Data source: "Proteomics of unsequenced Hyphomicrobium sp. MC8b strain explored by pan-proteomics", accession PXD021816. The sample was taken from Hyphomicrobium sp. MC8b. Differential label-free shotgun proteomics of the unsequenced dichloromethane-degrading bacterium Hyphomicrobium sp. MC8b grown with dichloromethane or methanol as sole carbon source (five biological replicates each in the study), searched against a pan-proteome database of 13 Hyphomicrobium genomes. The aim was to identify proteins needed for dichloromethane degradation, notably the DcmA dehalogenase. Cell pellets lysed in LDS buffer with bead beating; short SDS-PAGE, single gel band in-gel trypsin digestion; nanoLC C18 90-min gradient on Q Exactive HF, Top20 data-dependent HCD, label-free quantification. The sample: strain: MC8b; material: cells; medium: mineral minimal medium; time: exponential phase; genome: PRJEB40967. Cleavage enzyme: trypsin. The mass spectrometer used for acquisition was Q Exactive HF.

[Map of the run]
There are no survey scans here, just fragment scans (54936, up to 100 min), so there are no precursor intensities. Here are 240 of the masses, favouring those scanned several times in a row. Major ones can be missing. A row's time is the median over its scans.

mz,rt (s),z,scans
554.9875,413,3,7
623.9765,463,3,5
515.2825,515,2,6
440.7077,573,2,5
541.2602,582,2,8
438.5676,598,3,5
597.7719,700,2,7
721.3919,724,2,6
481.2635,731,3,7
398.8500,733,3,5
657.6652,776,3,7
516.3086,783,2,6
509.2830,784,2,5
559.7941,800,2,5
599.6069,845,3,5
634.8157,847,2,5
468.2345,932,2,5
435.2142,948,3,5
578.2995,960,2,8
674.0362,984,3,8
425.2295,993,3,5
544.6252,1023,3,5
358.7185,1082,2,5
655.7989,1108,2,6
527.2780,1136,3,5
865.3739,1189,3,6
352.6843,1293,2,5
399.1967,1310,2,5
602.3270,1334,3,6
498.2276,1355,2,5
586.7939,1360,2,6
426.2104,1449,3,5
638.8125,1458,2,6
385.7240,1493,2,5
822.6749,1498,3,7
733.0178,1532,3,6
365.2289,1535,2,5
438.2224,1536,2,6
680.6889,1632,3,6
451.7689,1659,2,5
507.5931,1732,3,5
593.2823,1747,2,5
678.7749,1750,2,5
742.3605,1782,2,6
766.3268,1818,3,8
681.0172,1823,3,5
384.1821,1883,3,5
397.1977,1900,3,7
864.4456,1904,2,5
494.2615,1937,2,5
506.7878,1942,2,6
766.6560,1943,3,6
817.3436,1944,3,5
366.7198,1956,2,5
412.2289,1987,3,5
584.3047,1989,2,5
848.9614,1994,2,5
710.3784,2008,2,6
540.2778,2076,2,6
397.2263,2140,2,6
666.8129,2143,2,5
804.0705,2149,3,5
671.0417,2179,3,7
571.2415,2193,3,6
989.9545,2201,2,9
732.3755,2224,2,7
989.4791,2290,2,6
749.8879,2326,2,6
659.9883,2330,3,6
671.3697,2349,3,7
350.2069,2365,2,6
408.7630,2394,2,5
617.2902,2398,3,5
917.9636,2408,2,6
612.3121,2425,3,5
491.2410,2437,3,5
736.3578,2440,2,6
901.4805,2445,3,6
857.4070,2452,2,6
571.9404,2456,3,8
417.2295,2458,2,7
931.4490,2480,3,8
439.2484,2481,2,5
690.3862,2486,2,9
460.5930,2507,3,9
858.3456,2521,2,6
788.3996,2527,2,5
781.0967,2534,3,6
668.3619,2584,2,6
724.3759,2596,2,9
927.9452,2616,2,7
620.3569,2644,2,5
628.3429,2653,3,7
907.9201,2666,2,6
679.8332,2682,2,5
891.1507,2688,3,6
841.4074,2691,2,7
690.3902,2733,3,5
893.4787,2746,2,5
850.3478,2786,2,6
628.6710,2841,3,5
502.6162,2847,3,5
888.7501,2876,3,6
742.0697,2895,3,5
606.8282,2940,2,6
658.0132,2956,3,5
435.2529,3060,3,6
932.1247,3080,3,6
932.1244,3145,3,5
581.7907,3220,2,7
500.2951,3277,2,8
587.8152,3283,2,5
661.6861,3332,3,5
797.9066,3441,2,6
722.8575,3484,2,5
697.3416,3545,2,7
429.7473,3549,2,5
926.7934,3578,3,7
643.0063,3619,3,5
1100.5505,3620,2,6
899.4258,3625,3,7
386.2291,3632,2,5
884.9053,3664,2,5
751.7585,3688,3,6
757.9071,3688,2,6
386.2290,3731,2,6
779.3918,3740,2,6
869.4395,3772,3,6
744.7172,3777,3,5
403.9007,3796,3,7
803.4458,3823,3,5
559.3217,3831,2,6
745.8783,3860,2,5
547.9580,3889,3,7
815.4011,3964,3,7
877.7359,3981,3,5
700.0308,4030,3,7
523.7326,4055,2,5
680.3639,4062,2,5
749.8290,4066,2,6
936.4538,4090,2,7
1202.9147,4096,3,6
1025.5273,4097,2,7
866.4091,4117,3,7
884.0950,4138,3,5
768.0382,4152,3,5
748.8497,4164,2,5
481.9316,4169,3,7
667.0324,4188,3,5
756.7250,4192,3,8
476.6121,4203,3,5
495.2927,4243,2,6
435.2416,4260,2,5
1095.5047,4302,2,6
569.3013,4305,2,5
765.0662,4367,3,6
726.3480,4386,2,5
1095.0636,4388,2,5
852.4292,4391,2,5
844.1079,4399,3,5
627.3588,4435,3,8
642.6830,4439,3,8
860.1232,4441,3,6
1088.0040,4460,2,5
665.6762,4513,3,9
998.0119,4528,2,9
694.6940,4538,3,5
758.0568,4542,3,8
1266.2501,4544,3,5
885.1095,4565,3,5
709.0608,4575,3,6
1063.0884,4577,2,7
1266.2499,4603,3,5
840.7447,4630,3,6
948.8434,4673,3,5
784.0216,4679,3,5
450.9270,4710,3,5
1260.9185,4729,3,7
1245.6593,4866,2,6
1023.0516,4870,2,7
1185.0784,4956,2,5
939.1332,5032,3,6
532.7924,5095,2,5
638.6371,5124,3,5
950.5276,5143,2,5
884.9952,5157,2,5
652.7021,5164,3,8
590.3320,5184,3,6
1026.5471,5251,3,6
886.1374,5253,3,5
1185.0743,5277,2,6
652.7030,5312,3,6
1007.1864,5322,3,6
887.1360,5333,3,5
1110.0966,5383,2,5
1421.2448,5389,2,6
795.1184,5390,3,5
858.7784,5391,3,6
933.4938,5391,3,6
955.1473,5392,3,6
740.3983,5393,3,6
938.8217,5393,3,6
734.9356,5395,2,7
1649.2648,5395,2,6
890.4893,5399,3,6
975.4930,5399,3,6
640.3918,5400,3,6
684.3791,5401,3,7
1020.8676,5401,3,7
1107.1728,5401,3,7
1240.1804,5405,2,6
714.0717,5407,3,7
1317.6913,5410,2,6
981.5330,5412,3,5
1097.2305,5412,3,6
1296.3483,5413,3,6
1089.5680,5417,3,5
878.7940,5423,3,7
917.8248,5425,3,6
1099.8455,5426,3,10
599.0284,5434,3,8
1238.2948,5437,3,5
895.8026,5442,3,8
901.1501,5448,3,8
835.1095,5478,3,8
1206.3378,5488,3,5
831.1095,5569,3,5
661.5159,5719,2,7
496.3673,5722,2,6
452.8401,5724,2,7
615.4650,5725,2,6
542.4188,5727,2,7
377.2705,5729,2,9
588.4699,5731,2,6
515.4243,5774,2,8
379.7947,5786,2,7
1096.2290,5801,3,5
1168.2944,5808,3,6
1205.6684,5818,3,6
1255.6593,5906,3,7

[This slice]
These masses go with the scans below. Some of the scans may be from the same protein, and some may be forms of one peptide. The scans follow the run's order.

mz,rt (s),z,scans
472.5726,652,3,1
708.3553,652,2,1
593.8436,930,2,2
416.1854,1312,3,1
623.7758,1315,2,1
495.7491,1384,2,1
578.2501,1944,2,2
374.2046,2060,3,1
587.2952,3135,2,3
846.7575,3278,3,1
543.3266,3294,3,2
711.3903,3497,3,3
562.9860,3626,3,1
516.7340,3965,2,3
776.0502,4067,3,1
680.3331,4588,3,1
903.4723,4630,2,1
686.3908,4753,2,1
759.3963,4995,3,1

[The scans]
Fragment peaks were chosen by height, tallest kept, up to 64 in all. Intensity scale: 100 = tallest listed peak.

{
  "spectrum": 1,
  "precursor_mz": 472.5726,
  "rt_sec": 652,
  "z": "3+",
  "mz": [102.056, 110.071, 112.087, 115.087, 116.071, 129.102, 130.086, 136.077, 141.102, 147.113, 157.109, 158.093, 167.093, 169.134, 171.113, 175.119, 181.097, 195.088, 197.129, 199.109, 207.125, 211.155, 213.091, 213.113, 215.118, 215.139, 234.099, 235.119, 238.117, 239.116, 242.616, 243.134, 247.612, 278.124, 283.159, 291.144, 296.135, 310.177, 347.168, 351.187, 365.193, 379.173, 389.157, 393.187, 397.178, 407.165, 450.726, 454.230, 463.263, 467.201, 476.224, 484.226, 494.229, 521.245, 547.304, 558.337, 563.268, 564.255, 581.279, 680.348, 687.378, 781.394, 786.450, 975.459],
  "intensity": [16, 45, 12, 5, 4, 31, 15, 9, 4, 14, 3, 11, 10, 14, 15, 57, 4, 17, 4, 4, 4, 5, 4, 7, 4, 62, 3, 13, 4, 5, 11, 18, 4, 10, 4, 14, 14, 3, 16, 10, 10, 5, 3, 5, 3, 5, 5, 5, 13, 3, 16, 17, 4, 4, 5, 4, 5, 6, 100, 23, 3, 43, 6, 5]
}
Annotated peaks: 102.056 -> E immonium; 110.071 -> H immonium; 112.087 -> R-NH3 immonium; 157.109 -> y1-H2O+; 158.093 -> y1-NH3+; 167.093 -> int(GH-CO); 169.134 -> int(VP-CO); 171.113 -> int(PT-CO); 175.119 -> y1+; 181.097 -> int(PT-H2O); 195.088 -> int(GH); 197.129 -> int(VP); 199.109 -> int(PT); 207.125 -> int(PH-CO); 215.139 -> a2+; 235.119 -> int(PH); 239.116 -> int(HT); 242.616 -> y4++; 243.134 -> b2+; 278.124 -> int(TGH-H2O); 291.144 -> y5++; 296.135 -> int(TGH); 347.168 -> y3+; 393.187 -> int(PTGH); 407.165 -> int(PHGD); 450.726 -> y8-H2O++; 467.201 -> y4-NH3+; 484.226 -> y4+; 563.268 -> y5-H2O+; 564.255 -> y5-NH3+; 581.279 -> y5+; 680.348 -> y6+; 781.394 -> y7+
Peptide call: IEPTGHTVPHGDR [99%]

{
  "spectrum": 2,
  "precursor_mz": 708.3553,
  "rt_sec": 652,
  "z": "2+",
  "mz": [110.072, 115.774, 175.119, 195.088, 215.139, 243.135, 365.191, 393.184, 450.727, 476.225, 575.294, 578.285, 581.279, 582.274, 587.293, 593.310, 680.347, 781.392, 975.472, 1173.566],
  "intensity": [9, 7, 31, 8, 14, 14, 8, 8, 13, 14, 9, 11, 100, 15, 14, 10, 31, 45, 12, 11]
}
The same neutral mass as scan 1, in a different charge state and at about the same time. The peaks in common include scan 1's b2+, y1+, y5+, y6+ and y7+.
Annotated peaks: 110.072 -> H immonium; 175.119 -> y1+; 195.088 -> int(GH); 215.139 -> a2+; 243.135 -> b2+; 450.727 -> y8-H2O++; 578.285 -> y11-H2O++; 581.279 -> y5+; 587.293 -> y11++; 680.347 -> y6+; 781.392 -> y7+; 975.472 -> y9+; 1173.566 -> y11+
Peptide call: IEPTGHTVPHGDR [99%]

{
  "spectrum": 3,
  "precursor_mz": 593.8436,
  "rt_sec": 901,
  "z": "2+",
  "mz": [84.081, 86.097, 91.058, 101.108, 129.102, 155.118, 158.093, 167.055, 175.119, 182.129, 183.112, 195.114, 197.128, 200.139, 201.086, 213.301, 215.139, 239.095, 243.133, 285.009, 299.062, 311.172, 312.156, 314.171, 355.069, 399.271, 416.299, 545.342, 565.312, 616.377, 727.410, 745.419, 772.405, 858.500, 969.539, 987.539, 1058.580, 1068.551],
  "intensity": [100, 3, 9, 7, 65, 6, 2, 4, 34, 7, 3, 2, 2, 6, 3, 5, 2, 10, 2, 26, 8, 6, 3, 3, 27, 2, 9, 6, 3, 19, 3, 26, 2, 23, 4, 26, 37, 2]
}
Annotated peaks: 84.081 -> K-NH3 immonium; 86.097 -> L/I immonium; 101.108 -> a1+; 158.093 -> y1-NH3+; 175.119 -> y1+; 182.129 -> b2-H2O+; 183.112 -> b2-NH3+; 200.139 -> b2+; 201.086 -> int(AE); 215.139 -> int(EL-CO); 243.133 -> int(EL); 311.172 -> b3-H2O+; 312.156 -> b3-NH3+; 314.171 -> int(AEL); 399.271 -> y3-NH3+; 416.299 -> y3+; 545.342 -> y4+; 616.377 -> y5+; 727.410 -> y6-H2O+; 745.419 -> y6+; 858.500 -> y7+; 969.539 -> y8-H2O+; 987.539 -> y8+; 1058.580 -> y9+
Peptide call: KAELEAEIKR [99%]

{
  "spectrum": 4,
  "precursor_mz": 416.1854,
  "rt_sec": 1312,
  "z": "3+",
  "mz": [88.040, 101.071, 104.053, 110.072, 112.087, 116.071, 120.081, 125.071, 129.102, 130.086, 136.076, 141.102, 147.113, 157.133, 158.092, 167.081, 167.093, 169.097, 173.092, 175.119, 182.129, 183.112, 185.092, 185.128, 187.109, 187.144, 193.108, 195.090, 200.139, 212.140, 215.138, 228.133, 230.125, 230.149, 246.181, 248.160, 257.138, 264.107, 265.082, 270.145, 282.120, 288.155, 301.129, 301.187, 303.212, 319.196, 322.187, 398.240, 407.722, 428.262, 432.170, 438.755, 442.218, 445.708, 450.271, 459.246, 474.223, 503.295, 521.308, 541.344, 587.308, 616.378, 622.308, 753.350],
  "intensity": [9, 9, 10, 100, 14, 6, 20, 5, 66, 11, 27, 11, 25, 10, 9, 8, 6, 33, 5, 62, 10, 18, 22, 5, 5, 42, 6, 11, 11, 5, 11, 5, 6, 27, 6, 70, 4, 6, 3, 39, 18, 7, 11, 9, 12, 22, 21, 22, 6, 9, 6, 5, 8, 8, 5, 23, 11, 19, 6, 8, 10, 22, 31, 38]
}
Annotated peaks: 88.040 -> a1+; 104.053 -> M immonium; 110.072 -> H immonium; 112.087 -> R-NH3 immonium; 120.081 -> F immonium; 136.076 -> Y immonium; 158.092 -> y1-NH3+; 175.119 -> y1+; 185.092 -> a2+; 230.125 -> y3++; 264.107 -> int(SGH-H2O); 282.120 -> int(SGH); 322.187 -> y2+; 432.170 -> int(HMY); 442.218 -> y3-NH3+; 445.708 -> y6++; 459.246 -> y3+; 474.223 -> y7++; 622.308 -> y4+; 753.350 -> y5+
Peptide call: DPSGHMYHFR [99%]

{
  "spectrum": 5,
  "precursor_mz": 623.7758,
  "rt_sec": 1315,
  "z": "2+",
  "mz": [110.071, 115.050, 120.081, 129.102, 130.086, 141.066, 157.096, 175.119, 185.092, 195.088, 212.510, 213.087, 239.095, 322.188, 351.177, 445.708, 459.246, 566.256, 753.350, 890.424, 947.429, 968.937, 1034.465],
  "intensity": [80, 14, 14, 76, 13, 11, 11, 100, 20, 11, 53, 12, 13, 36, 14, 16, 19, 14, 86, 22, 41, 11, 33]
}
Same neutral mass as scan 4, in a different charge state and at about the same time. Shared peaks include that scan's y1+, y2+, y3+, y5+ and y6++.
Annotated peaks: 110.071 -> H immonium; 120.081 -> F immonium; 175.119 -> y1+; 185.092 -> a2+; 195.088 -> int(GH); 213.087 -> b2+; 322.188 -> y2+; 445.708 -> y6++; 459.246 -> y3+; 566.256 -> y9++; 753.350 -> y5+; 947.429 -> y7+; 1034.465 -> y8+
Peptide call: DPSGHMYHFR [99%]

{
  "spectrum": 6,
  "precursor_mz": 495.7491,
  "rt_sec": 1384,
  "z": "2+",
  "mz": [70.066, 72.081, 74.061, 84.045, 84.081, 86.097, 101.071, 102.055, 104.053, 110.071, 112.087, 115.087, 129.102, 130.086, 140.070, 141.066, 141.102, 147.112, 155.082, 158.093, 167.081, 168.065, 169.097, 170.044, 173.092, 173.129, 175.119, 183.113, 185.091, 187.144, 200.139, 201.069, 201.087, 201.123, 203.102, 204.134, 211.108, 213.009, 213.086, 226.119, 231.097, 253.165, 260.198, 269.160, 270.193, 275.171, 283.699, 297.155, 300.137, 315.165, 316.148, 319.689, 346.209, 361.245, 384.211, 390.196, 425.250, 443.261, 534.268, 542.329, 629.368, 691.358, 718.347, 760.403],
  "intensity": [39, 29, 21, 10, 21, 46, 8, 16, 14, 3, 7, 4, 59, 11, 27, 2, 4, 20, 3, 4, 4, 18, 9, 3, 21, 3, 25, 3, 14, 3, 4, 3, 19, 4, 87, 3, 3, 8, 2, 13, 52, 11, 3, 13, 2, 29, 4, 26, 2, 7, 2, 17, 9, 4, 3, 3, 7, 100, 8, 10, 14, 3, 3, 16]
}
Annotated peaks: 70.066 -> P immonium; 72.081 -> V immonium; 74.061 -> a1+; 84.045 -> E-H2O immonium; 84.081 -> K-NH3 immonium; 102.055 -> E immonium; 104.053 -> M immonium; 129.102 -> y1-H2O+; 130.086 -> y1-NH3+; 141.102 -> int(PA-CO); 147.112 -> y1+; 169.097 -> int(PA); 200.139 -> y2-H2O+; 201.123 -> y2-NH3+; 203.102 -> a2+; 213.086 -> b2-H2O+; 226.119 -> int(PAG); 231.097 -> b2+; 275.171 -> y3+; 297.155 -> int(PAGA); 346.209 -> y4+; 443.261 -> y5+; 542.329 -> y6+; 629.368 -> y7+; 760.403 -> y8+
Peptide call: TEMSVPAGAK [99%]

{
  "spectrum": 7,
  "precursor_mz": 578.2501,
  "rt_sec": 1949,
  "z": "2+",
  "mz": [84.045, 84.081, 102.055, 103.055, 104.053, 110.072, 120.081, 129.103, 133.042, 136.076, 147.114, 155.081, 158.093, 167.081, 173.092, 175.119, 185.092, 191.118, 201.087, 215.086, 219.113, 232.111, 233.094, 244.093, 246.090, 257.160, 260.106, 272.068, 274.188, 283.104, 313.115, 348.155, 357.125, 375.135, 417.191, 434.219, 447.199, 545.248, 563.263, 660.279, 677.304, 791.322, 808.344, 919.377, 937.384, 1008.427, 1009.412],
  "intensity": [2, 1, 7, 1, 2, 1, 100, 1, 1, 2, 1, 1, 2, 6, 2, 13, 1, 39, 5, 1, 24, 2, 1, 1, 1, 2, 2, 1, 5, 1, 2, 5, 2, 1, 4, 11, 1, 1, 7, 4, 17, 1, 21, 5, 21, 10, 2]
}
Annotated peaks: 84.045 -> E-H2O immonium; 102.055 -> E immonium; 104.053 -> M immonium; 120.081 -> F immonium; 133.042 -> C(cam) immonium; 158.093 -> y1-NH3+; 173.092 -> int(AE-CO); 175.119 -> y1+; 191.118 -> a2+; 201.087 -> int(AE); 219.113 -> b2+; 232.111 -> int(C[Carbamidomethyl]V-CO); 244.093 -> int(NE); 246.090 -> int(MN); 257.160 -> y2-NH3+; 260.106 -> int(C[Carbamidomethyl]V); 274.188 -> y2+; 348.155 -> b3+; 357.125 -> int(EMN-H2O); 375.135 -> int(EMN); 417.191 -> y3-NH3+; 434.219 -> y3+; 545.248 -> y4-H2O+; 563.263 -> y4+; 660.279 -> y5-NH3+; 677.304 -> y5+; 791.322 -> y6-NH3+; 808.344 -> y6+; 919.377 -> y7-H2O+; 937.384 -> y7+; 1008.427 -> y8+
Peptide call: FAEMNEC[Carbamidomethyl]VR [99%]

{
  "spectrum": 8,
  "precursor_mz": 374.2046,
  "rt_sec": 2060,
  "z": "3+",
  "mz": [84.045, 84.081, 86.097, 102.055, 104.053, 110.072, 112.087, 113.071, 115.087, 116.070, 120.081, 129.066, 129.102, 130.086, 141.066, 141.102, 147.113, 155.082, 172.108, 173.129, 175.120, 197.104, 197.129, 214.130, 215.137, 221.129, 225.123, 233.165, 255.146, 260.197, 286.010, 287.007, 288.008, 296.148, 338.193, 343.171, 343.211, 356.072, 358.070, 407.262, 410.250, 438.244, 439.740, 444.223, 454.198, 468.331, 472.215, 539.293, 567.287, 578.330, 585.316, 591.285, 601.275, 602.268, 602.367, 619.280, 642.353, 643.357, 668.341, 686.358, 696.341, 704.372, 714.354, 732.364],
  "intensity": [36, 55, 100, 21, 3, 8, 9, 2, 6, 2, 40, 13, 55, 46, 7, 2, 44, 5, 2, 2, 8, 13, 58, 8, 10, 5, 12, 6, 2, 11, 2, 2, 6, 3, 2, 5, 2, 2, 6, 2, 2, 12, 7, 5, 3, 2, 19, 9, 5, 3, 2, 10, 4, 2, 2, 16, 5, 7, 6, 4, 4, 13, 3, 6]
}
Annotated peaks: 84.045 -> E-H2O immonium; 84.081 -> K-NH3 immonium; 86.097 -> L/I immonium; 102.055 -> a1+; 112.087 -> R-NH3 immonium; 120.081 -> F immonium; 129.102 -> y1-H2O+; 130.086 -> y1-NH3+; 147.113 -> y1+; 214.130 -> int(GR); 215.137 -> a2+; 225.123 -> b2-H2O+; 260.197 -> y2+; 343.171 -> int(GRE); 407.262 -> y3+; 438.244 -> b4-H2O+; 439.740 -> y7++; 472.215 -> int(GREE); 567.287 -> b5-H2O+
Peptide call: ELGREEFLK [80%]

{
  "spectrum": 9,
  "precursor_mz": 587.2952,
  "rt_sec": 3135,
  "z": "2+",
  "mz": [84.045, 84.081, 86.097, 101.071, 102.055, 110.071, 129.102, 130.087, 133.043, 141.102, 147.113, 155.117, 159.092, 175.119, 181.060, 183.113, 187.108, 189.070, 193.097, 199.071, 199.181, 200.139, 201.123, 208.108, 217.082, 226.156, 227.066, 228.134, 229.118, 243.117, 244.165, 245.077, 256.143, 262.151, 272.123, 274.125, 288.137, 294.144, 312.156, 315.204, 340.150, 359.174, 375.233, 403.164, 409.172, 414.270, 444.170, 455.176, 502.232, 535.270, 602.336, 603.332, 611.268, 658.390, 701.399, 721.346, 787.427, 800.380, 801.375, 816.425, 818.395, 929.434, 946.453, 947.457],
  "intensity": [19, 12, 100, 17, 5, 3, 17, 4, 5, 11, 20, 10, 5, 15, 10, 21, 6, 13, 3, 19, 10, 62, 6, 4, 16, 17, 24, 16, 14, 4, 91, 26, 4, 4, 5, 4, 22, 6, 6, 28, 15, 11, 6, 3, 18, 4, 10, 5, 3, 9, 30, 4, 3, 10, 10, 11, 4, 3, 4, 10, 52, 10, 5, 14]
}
Annotated peaks: 84.045 -> Q-NH3 immonium; 86.097 -> L/I immonium; 101.071 -> Q immonium; 133.043 -> C(cam) immonium; 159.092 -> W immonium; 175.119 -> y1+; 200.139 -> a2+; 228.134 -> b2+; 262.151 -> y2+; 375.233 -> y3+; 444.170 -> int(PWC[Carbamidomethyl]); 535.270 -> y4+; 721.346 -> y5+; 800.380 -> y6-H2O+; 801.375 -> y6-NH3+; 818.395 -> y6+; 929.434 -> y7-NH3+; 946.453 -> y7+
Peptide call: NIQPWC[Carbamidomethyl]ISR [99%]

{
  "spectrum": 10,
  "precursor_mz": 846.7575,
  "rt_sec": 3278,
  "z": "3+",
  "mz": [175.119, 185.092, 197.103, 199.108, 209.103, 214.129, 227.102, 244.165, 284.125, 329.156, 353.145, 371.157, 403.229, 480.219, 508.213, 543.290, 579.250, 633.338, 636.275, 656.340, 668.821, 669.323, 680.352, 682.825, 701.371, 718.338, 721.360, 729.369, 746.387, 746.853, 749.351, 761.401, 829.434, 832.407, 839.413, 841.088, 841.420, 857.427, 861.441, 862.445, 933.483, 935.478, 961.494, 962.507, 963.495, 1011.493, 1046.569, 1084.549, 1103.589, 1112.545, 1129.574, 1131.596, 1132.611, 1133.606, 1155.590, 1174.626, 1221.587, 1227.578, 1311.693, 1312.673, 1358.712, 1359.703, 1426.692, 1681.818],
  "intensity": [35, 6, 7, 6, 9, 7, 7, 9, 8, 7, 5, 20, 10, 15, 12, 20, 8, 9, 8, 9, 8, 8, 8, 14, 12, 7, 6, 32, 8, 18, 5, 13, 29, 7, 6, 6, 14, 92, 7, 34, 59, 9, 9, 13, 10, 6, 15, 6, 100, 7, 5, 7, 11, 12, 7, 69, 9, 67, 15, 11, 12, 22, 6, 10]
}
Annotated peaks: 175.119 -> y1+; 197.103 -> b2-NH3+; 199.108 -> int(Q[Deamidated]P-CO); 209.103 -> int(HA); 214.129 -> b2+; 227.102 -> int(Q[Deamidated]P); 284.125 -> int(Q[Deamidated]PG); 329.156 -> b3+; 371.157 -> int(PGTD); 403.229 -> y3+; 508.213 -> int(PGTDH); 543.290 -> y10-H2O++; 579.250 -> int(PGTDHA); 633.338 -> y5+; 656.340 -> y12++; 761.401 -> y6+; 832.407 -> y16-H2O++; 839.413 -> b7-NH3+; 841.420 -> y16++; 862.445 -> y7+; 933.483 -> y8+; 935.478 -> b8-H2O+; 1046.569 -> y9+; 1103.589 -> y10+; 1174.626 -> y11+; 1311.693 -> y12+; 1681.818 -> y16+
Peptide call: GRDVLWQ[Deamidated]PGTDHAGIATQMVVER at M+1 [80%]; or GRDVLWQPGTDHAGIATQMVVER at M+2 [10%]
Deamidation and a 13C precursor both add about 1 Da.

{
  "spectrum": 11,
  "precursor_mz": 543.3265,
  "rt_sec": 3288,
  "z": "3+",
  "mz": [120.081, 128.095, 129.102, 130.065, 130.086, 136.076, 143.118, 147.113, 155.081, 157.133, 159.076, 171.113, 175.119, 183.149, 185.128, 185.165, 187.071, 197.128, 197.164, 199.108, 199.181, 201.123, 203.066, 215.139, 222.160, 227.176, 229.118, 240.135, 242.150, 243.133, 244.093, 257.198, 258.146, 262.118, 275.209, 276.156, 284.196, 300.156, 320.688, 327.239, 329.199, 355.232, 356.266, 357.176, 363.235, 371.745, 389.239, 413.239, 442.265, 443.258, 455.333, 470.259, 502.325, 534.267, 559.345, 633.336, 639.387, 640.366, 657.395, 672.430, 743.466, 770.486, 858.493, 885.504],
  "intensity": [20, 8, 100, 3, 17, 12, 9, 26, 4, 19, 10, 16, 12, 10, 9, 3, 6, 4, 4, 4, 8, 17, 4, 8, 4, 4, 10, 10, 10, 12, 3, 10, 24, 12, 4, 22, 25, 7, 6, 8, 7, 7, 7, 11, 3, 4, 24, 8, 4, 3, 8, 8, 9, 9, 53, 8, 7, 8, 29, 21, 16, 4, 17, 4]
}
Annotated peaks: 129.102 -> b2++; 130.086 -> y1-NH3+; 143.118 -> int(LG-CO); 147.113 -> y1+; 157.133 -> int(AL-CO); 159.076 -> int(DA-CO); 171.113 -> int(LG); 185.128 -> int(AL); 187.071 -> int(DA); 199.181 -> int(LL-CO); 201.123 -> int(DI-CO); 203.066 -> int(SD); 215.139 -> int(LE-CO); 227.176 -> int(LL); 229.118 -> int(DI); 242.150 -> int(ALG); 243.133 -> int(LE); 257.198 -> b2+; 258.146 -> y2-H2O+; 276.156 -> y2+; 284.196 -> int(LGL); 300.156 -> int(IDA); 320.688 -> b6-NH3++; 327.239 -> int(KVV); 329.199 -> b6++; 355.232 -> int(ALGL); 356.266 -> b3+; 357.176 -> int(DALG); 363.235 -> y7-H2O++; 389.239 -> y3+; 413.239 -> int(IDAL); 443.258 -> b8++; 455.333 -> b4+; 470.259 -> b9-NH3++; 502.325 -> y4+; 559.345 -> y5+; 639.387 -> b6-H2O+; 640.366 -> b6-NH3+; 657.395 -> b6+; 672.430 -> y6+; 743.466 -> y7+; 858.493 -> y8+; 885.504 -> b8+
Peptide call: KKVVSDIDALGLLEK [99%]

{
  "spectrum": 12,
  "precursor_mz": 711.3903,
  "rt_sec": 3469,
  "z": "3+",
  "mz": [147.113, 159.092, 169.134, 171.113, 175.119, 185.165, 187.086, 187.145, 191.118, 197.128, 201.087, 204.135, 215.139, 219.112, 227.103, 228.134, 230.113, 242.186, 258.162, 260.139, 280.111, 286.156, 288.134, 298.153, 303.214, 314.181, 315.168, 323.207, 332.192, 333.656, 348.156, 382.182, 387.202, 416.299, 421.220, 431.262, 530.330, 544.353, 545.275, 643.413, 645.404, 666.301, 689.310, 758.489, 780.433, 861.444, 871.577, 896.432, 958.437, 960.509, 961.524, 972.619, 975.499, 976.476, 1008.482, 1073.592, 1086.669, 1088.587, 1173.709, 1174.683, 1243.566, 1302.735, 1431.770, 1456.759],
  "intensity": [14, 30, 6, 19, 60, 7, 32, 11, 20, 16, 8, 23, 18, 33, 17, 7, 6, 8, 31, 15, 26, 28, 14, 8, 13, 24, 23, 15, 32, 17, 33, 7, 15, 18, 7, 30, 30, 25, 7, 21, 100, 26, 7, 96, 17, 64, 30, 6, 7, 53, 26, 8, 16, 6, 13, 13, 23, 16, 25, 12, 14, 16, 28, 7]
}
Annotated peaks: no assignments
Peptide call: unidentified

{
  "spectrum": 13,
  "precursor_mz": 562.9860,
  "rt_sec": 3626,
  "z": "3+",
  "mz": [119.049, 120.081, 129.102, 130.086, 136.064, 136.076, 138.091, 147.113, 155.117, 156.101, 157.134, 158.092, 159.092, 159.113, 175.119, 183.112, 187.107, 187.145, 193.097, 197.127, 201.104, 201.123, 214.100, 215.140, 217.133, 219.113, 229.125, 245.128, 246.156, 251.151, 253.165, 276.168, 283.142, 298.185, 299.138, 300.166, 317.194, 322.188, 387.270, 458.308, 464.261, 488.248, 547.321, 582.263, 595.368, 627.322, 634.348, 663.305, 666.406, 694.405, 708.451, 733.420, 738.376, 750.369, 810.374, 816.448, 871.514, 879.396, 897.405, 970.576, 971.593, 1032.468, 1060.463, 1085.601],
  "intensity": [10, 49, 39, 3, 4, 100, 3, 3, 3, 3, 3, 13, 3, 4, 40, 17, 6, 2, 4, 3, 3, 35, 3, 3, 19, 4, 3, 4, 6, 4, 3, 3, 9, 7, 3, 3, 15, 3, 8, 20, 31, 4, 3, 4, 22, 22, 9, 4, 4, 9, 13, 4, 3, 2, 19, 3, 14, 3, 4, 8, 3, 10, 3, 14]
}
Annotated peaks: 120.081 -> F immonium; 136.076 -> Y immonium; 158.092 -> y1-NH3+; 175.119 -> y1+; 197.127 -> int(VP); 201.123 -> a2+; 217.133 -> int(PF-CO); 245.128 -> int(PF); 251.151 -> int(IH); 276.168 -> int(FK); 298.185 -> y5++; 322.188 -> int(IHA); 387.270 -> y3+; 458.308 -> y4+; 488.248 -> int(PFKD); 595.368 -> y5+; 708.451 -> y6+; 871.514 -> y7+; 970.576 -> y8+; 1085.601 -> y9+
Peptide call: EVPFKDVYIHALVR at M+1 [99%]

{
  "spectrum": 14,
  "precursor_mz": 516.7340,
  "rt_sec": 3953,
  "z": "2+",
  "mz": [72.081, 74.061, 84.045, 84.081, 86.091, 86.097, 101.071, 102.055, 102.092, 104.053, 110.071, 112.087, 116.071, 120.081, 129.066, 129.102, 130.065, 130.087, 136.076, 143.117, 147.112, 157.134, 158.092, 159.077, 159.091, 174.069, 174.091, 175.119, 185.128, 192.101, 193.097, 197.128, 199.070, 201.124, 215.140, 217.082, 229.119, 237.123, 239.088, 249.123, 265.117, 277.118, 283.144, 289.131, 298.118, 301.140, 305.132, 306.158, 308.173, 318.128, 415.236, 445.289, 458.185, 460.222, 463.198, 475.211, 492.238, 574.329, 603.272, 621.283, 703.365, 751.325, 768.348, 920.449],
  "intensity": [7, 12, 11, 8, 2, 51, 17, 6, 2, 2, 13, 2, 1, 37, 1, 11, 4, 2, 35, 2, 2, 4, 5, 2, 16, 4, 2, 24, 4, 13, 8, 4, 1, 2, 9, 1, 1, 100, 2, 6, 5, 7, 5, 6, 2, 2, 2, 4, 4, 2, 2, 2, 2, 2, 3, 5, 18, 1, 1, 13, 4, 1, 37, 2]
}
Annotated peaks: 74.061 -> a1+; 84.045 -> E-H2O immonium; 102.055 -> E immonium; 104.053 -> M immonium; 112.087 -> R-NH3 immonium; 120.081 -> F immonium; 136.076 -> Y immonium; 158.092 -> y1-NH3+; 159.091 -> W immonium; 175.119 -> y1+; 237.123 -> a2+; 249.123 -> int(FE-CO); 265.117 -> b2+; 277.118 -> int(FE); 289.131 -> y2-NH3+; 306.158 -> y2+; 318.128 -> int(WM); 463.198 -> int(FEW); 475.211 -> y3-NH3+; 492.238 -> y3+; 603.272 -> y4-H2O+; 621.283 -> y4+; 751.325 -> y5-NH3+; 768.348 -> y5+
Peptide call: TYFEWMR [99%]

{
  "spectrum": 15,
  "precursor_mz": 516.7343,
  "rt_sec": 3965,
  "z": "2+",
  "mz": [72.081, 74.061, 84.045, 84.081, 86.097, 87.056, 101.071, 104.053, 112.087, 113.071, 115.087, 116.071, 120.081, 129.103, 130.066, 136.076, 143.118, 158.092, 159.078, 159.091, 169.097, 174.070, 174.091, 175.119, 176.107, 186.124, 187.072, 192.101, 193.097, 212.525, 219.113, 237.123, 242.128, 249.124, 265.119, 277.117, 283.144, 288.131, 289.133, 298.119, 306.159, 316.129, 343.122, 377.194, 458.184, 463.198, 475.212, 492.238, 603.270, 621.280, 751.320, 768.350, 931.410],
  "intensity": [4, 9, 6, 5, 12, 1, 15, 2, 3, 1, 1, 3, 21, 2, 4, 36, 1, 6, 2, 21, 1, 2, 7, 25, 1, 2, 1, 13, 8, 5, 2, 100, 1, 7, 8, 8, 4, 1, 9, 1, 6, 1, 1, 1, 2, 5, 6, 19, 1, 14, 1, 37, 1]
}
The same precursor as scan 14 and at about the same time. Recurring here: that scan's b2+, y1+, y2+, y3+, y4+ and y5+.
Annotated peaks: 74.061 -> a1+; 84.045 -> E-H2O immonium; 104.053 -> M immonium; 112.087 -> R-NH3 immonium; 120.081 -> F immonium; 136.076 -> Y immonium; 158.092 -> y1-NH3+; 159.091 -> W immonium; 175.119 -> y1+; 237.123 -> a2+; 249.124 -> int(FE-CO); 265.119 -> b2+; 277.117 -> int(FE); 289.133 -> y2-NH3+; 298.119 -> int(EW-H2O); 306.159 -> y2+; 316.129 -> int(EW); 463.198 -> int(FEW); 475.212 -> y3-NH3+; 492.238 -> y3+; 603.270 -> y4-H2O+; 621.280 -> y4+; 751.320 -> y5-NH3+; 768.350 -> y5+; 931.410 -> y6+
Peptide call: TYFEWMR [99%]

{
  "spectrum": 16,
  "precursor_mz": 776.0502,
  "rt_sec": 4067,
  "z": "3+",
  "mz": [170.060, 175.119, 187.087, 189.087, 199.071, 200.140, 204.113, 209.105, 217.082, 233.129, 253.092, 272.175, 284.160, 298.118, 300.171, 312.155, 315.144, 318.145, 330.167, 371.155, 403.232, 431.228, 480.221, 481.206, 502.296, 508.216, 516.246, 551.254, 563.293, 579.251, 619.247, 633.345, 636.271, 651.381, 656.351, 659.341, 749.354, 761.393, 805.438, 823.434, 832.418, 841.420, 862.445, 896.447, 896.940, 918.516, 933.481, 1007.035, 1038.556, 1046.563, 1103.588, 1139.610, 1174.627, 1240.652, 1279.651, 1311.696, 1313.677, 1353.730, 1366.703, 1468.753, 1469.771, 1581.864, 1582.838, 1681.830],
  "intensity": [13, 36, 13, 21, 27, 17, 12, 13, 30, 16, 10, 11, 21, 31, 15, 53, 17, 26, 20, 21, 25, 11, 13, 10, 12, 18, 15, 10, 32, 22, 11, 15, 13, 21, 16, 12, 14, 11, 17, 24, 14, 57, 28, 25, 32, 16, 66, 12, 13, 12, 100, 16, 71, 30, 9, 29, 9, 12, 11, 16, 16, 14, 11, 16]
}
Annotated peaks: 175.119 -> y1+; 371.155 -> int(PGTD); 403.232 -> y3+; 502.296 -> y4+; 508.216 -> int(PGTDH); 579.251 -> int(PGTDHA); 633.345 -> y5+; 656.351 -> y12++; 761.393 -> y6+; 832.418 -> y16-H2O++; 841.420 -> y16++; 862.445 -> y7+; 896.940 -> y17-H2O++; 933.481 -> y8+; 1046.563 -> y9+; 1103.588 -> y10+; 1174.627 -> y11+; 1311.696 -> y12+; 1681.830 -> y16+
Peptide call: DVLWQ[Deamidated]PGTDHAGIATQMVVER at M+2 [75%]; or DVLWQPGTDHAGIATQMVVER at M+3 [15%]
Deamidation and a 13C precursor both add about 1 Da.

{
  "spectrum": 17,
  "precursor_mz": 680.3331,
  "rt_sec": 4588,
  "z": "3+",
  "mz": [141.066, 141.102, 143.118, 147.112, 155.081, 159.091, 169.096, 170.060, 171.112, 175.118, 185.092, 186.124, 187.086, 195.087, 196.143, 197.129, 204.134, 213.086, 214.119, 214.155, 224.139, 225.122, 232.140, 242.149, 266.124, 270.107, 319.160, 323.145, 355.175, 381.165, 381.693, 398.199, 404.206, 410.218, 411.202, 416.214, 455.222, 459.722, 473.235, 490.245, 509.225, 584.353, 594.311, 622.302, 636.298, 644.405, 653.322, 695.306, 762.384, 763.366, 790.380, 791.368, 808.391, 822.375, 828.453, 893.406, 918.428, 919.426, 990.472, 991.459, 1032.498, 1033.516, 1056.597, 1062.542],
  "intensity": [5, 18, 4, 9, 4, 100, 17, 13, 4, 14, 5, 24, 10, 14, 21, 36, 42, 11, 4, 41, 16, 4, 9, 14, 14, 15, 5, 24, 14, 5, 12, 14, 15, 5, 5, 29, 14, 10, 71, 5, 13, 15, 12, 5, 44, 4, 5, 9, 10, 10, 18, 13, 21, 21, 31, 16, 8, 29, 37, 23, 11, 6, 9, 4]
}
Annotated peaks: 141.102 -> int(PA-CO); 147.112 -> y1+; 155.081 -> int(GP); 159.091 -> W immonium; 169.096 -> int(PA); 185.092 -> int(PD-CO); 186.124 -> y2-H2O+; 195.087 -> int(GH); 204.134 -> y2+; 213.086 -> int(PD); 214.155 -> a2+; 224.139 -> b2-H2O+; 225.122 -> b2-NH3+; 242.149 -> b2+; 266.124 -> int(HQ); 270.107 -> int(GPD); 319.160 -> y3+; 323.145 -> int(GHQ); 355.175 -> int(PAW); 381.165 -> int(WGH); 398.199 -> y4-H2O+; 410.218 -> b3-H2O+; 411.202 -> b3-NH3+; 416.214 -> y4+; 455.222 -> y5-H2O+; 459.722 -> b7-H2O++; 473.235 -> y5+; 509.225 -> int(WGHQ); 636.298 -> y6+; 653.322 -> b5-H2O+; 790.380 -> b6-H2O+; 791.368 -> b6-NH3+; 808.391 -> b6+; 822.375 -> y7+; 893.406 -> y8+; 918.428 -> b15++; 919.426 -> b7-NH3+; 990.472 -> y9+; 1032.498 -> b8-NH3+
Peptide call: QLWWGHQIPAWYGPDGK [99%]

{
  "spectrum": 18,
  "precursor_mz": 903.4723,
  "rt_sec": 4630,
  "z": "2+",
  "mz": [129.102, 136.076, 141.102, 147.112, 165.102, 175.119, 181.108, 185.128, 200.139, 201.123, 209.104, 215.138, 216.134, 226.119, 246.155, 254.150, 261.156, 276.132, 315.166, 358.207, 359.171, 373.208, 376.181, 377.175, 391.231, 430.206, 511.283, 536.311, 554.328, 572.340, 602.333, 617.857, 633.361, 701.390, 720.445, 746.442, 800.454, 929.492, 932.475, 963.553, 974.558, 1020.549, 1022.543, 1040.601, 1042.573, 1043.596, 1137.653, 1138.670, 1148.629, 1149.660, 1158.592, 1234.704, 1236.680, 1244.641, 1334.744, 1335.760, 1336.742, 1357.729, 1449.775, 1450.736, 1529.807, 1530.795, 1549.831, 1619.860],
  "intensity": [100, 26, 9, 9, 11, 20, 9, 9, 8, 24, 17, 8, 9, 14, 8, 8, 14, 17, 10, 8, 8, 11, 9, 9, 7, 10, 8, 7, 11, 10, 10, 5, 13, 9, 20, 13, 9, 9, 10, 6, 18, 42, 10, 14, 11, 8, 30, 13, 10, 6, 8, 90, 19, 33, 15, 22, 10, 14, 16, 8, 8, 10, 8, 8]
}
Annotated peaks: 175.119 -> y1+; 246.155 -> y2+; 276.132 -> b2+; 359.171 -> b3-H2O+; 377.175 -> b3+; 430.206 -> b4-H2O+; 602.333 -> y5+; 701.390 -> y6+; 800.454 -> y7+; 929.492 -> y8+; 1042.573 -> y9+; 1244.641 -> y11+; 1357.729 -> y12+; 1529.807 -> y14+
Peptide call: FQTAISDLEVVQVEAR at M+1 [90%]

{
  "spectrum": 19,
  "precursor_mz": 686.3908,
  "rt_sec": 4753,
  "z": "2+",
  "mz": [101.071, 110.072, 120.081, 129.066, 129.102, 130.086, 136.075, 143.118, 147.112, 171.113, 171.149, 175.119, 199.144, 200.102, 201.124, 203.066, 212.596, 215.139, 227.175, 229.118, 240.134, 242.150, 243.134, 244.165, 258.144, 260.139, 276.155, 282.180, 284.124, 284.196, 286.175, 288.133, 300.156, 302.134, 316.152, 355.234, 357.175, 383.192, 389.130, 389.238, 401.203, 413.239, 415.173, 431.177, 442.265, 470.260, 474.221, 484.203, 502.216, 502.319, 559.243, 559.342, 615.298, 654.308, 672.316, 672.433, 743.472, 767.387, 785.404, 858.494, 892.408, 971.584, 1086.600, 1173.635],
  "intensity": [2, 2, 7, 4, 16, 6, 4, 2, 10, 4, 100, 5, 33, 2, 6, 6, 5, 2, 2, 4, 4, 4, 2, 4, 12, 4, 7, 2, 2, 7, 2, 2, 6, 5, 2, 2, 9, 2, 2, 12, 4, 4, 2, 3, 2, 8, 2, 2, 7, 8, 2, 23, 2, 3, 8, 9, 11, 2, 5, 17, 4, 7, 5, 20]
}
Relative to scan 11, the neutral mass is about 256.19 Da lighter. Recurring here: that scan's y1+, y2+, y3+, y4+, y5+, y6+, y7+ and y8+. Shifted by that mass: scan 11's b4+ to 199.144 (b2+ here), b6+ to 401.203 (b4+ here).
Annotated peaks: 129.102 -> y1-H2O+; 130.086 -> y1-NH3+; 143.118 -> int(LG-CO); 147.112 -> y1+; 171.113 -> int(LG); 171.149 -> a2+; 199.144 -> b2+; 201.124 -> int(DI-CO); 203.066 -> int(SD); 215.139 -> int(LE-CO); 227.175 -> int(LL); 229.118 -> int(DI); 242.150 -> int(ALG); 243.134 -> int(LE); 258.144 -> y2-H2O+; 276.155 -> y2+; 284.124 -> int(VSD-H2O); 284.196 -> int(LGL); 286.175 -> b3+; 300.156 -> int(IDA); 302.134 -> int(VSD); 316.152 -> int(SDI); 355.234 -> int(ALGL); 357.175 -> int(DALG); 383.192 -> b4-H2O+; 389.238 -> y3+; 401.203 -> b4+; 413.239 -> int(IDAL); 431.177 -> int(SDID); 502.319 -> y4+; 559.342 -> y5+; 672.433 -> y6+; 743.472 -> y7+; 858.494 -> y8+; 971.584 -> y9+; 1086.600 -> y10+; 1173.635 -> y11+
Peptide call: VVSDIDALGLLEK [99%]

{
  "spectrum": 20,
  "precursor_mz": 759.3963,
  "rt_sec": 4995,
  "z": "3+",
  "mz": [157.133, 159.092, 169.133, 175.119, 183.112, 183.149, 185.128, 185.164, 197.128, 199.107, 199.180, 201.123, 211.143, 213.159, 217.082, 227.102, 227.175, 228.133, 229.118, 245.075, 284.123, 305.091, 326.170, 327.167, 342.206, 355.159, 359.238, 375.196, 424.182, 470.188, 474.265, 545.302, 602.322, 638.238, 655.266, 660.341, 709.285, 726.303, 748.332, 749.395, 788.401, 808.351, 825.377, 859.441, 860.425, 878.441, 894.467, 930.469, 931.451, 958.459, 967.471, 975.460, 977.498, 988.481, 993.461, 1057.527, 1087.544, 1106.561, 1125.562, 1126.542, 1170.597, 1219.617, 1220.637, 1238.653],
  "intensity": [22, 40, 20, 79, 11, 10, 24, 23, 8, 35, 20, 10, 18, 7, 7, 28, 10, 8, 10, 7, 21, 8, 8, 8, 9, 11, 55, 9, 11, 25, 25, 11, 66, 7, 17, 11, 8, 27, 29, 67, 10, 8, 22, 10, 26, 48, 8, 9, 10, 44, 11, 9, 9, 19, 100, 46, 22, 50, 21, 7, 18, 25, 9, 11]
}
Annotated peaks: 157.133 -> int(AL-CO); 175.119 -> y1+; 183.149 -> int(PL-CO); 185.128 -> int(AL); 185.164 -> int(LV-CO); 199.107 -> b2-NH3+; 199.180 -> int(LI-CO); 201.123 -> int(ID-CO); 211.143 -> int(PL); 213.159 -> int(LV); 217.082 -> int(DE-CO); 227.175 -> int(LI); 229.118 -> int(ID); 245.075 -> int(DE); 326.170 -> int(DPL); 359.238 -> y3+; 375.196 -> y7++; 474.265 -> y4+; 545.302 -> y5+; 602.322 -> y6+; 748.332 -> b7+; 749.395 -> y7+; 860.425 -> y8-H2O+; 878.441 -> y8+; 894.467 -> b9-CH4SO+; 930.469 -> a9+; 958.459 -> b9+; 975.460 -> y9-H2O+; 993.461 -> y9+; 1057.527 -> b10+; 1106.561 -> y10+; 1170.597 -> b11+; 1219.617 -> y11+
Peptide call: SKGNVM[Oxidation]DPLVLIDEFGADALR [90%]

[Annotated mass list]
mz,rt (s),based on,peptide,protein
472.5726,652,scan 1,IEPTGHTVPHGDR,valS
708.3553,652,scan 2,IEPTGHTVPHGDR,valS
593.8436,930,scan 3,KAELEAEIKR,a variant or close relative of valS
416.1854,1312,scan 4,DPSGHMYHFR,valS
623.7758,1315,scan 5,DPSGHMYHFR,valS
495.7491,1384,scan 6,TEMSVPAGAK,valS
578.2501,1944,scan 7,FAEMNEC[Carbamidomethyl]VR,a variant or close relative of valS
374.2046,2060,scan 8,ELGREEFLK (uncertain),"valS, if the peptide is right"
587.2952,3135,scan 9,NIQPWC[Carbamidomethyl]ISR,valS
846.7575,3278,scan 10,GRDVLWQ[Deamidated]PGTDHAGIATQMVVER at M+1 (uncertain),valS
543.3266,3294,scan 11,KKVVSDIDALGLLEK,a variant or close relative of valS
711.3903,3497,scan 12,unknown,-
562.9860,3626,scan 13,EVPFKDVYIHALVR at M+1,valS
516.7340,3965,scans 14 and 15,TYFEWMR,valS
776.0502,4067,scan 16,DVLWQ[Deamidated]PGTDHAGIATQMVVER at M+2 (uncertain),valS
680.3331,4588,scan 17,QLWWGHQIPAWYGPDGK,valS
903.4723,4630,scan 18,FQTAISDLEVVQVEAR at M+1,valS
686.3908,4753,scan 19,VVSDIDALGLLEK,valS
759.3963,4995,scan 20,SKGNVM[Oxidation]DPLVLIDEFGADALR,valS

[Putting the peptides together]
- Scans 1, 2, 3, 4, 5, 6, 7, 9, 10, 11, 13, 14, 15, 16, 17, 18, 19 and 20: 15 peptides of Valine--tRNA ligase (valS, A0A1I7NEK1, Hyphomicrobium facile) or of its close relatives. Scan 8 may belong here too.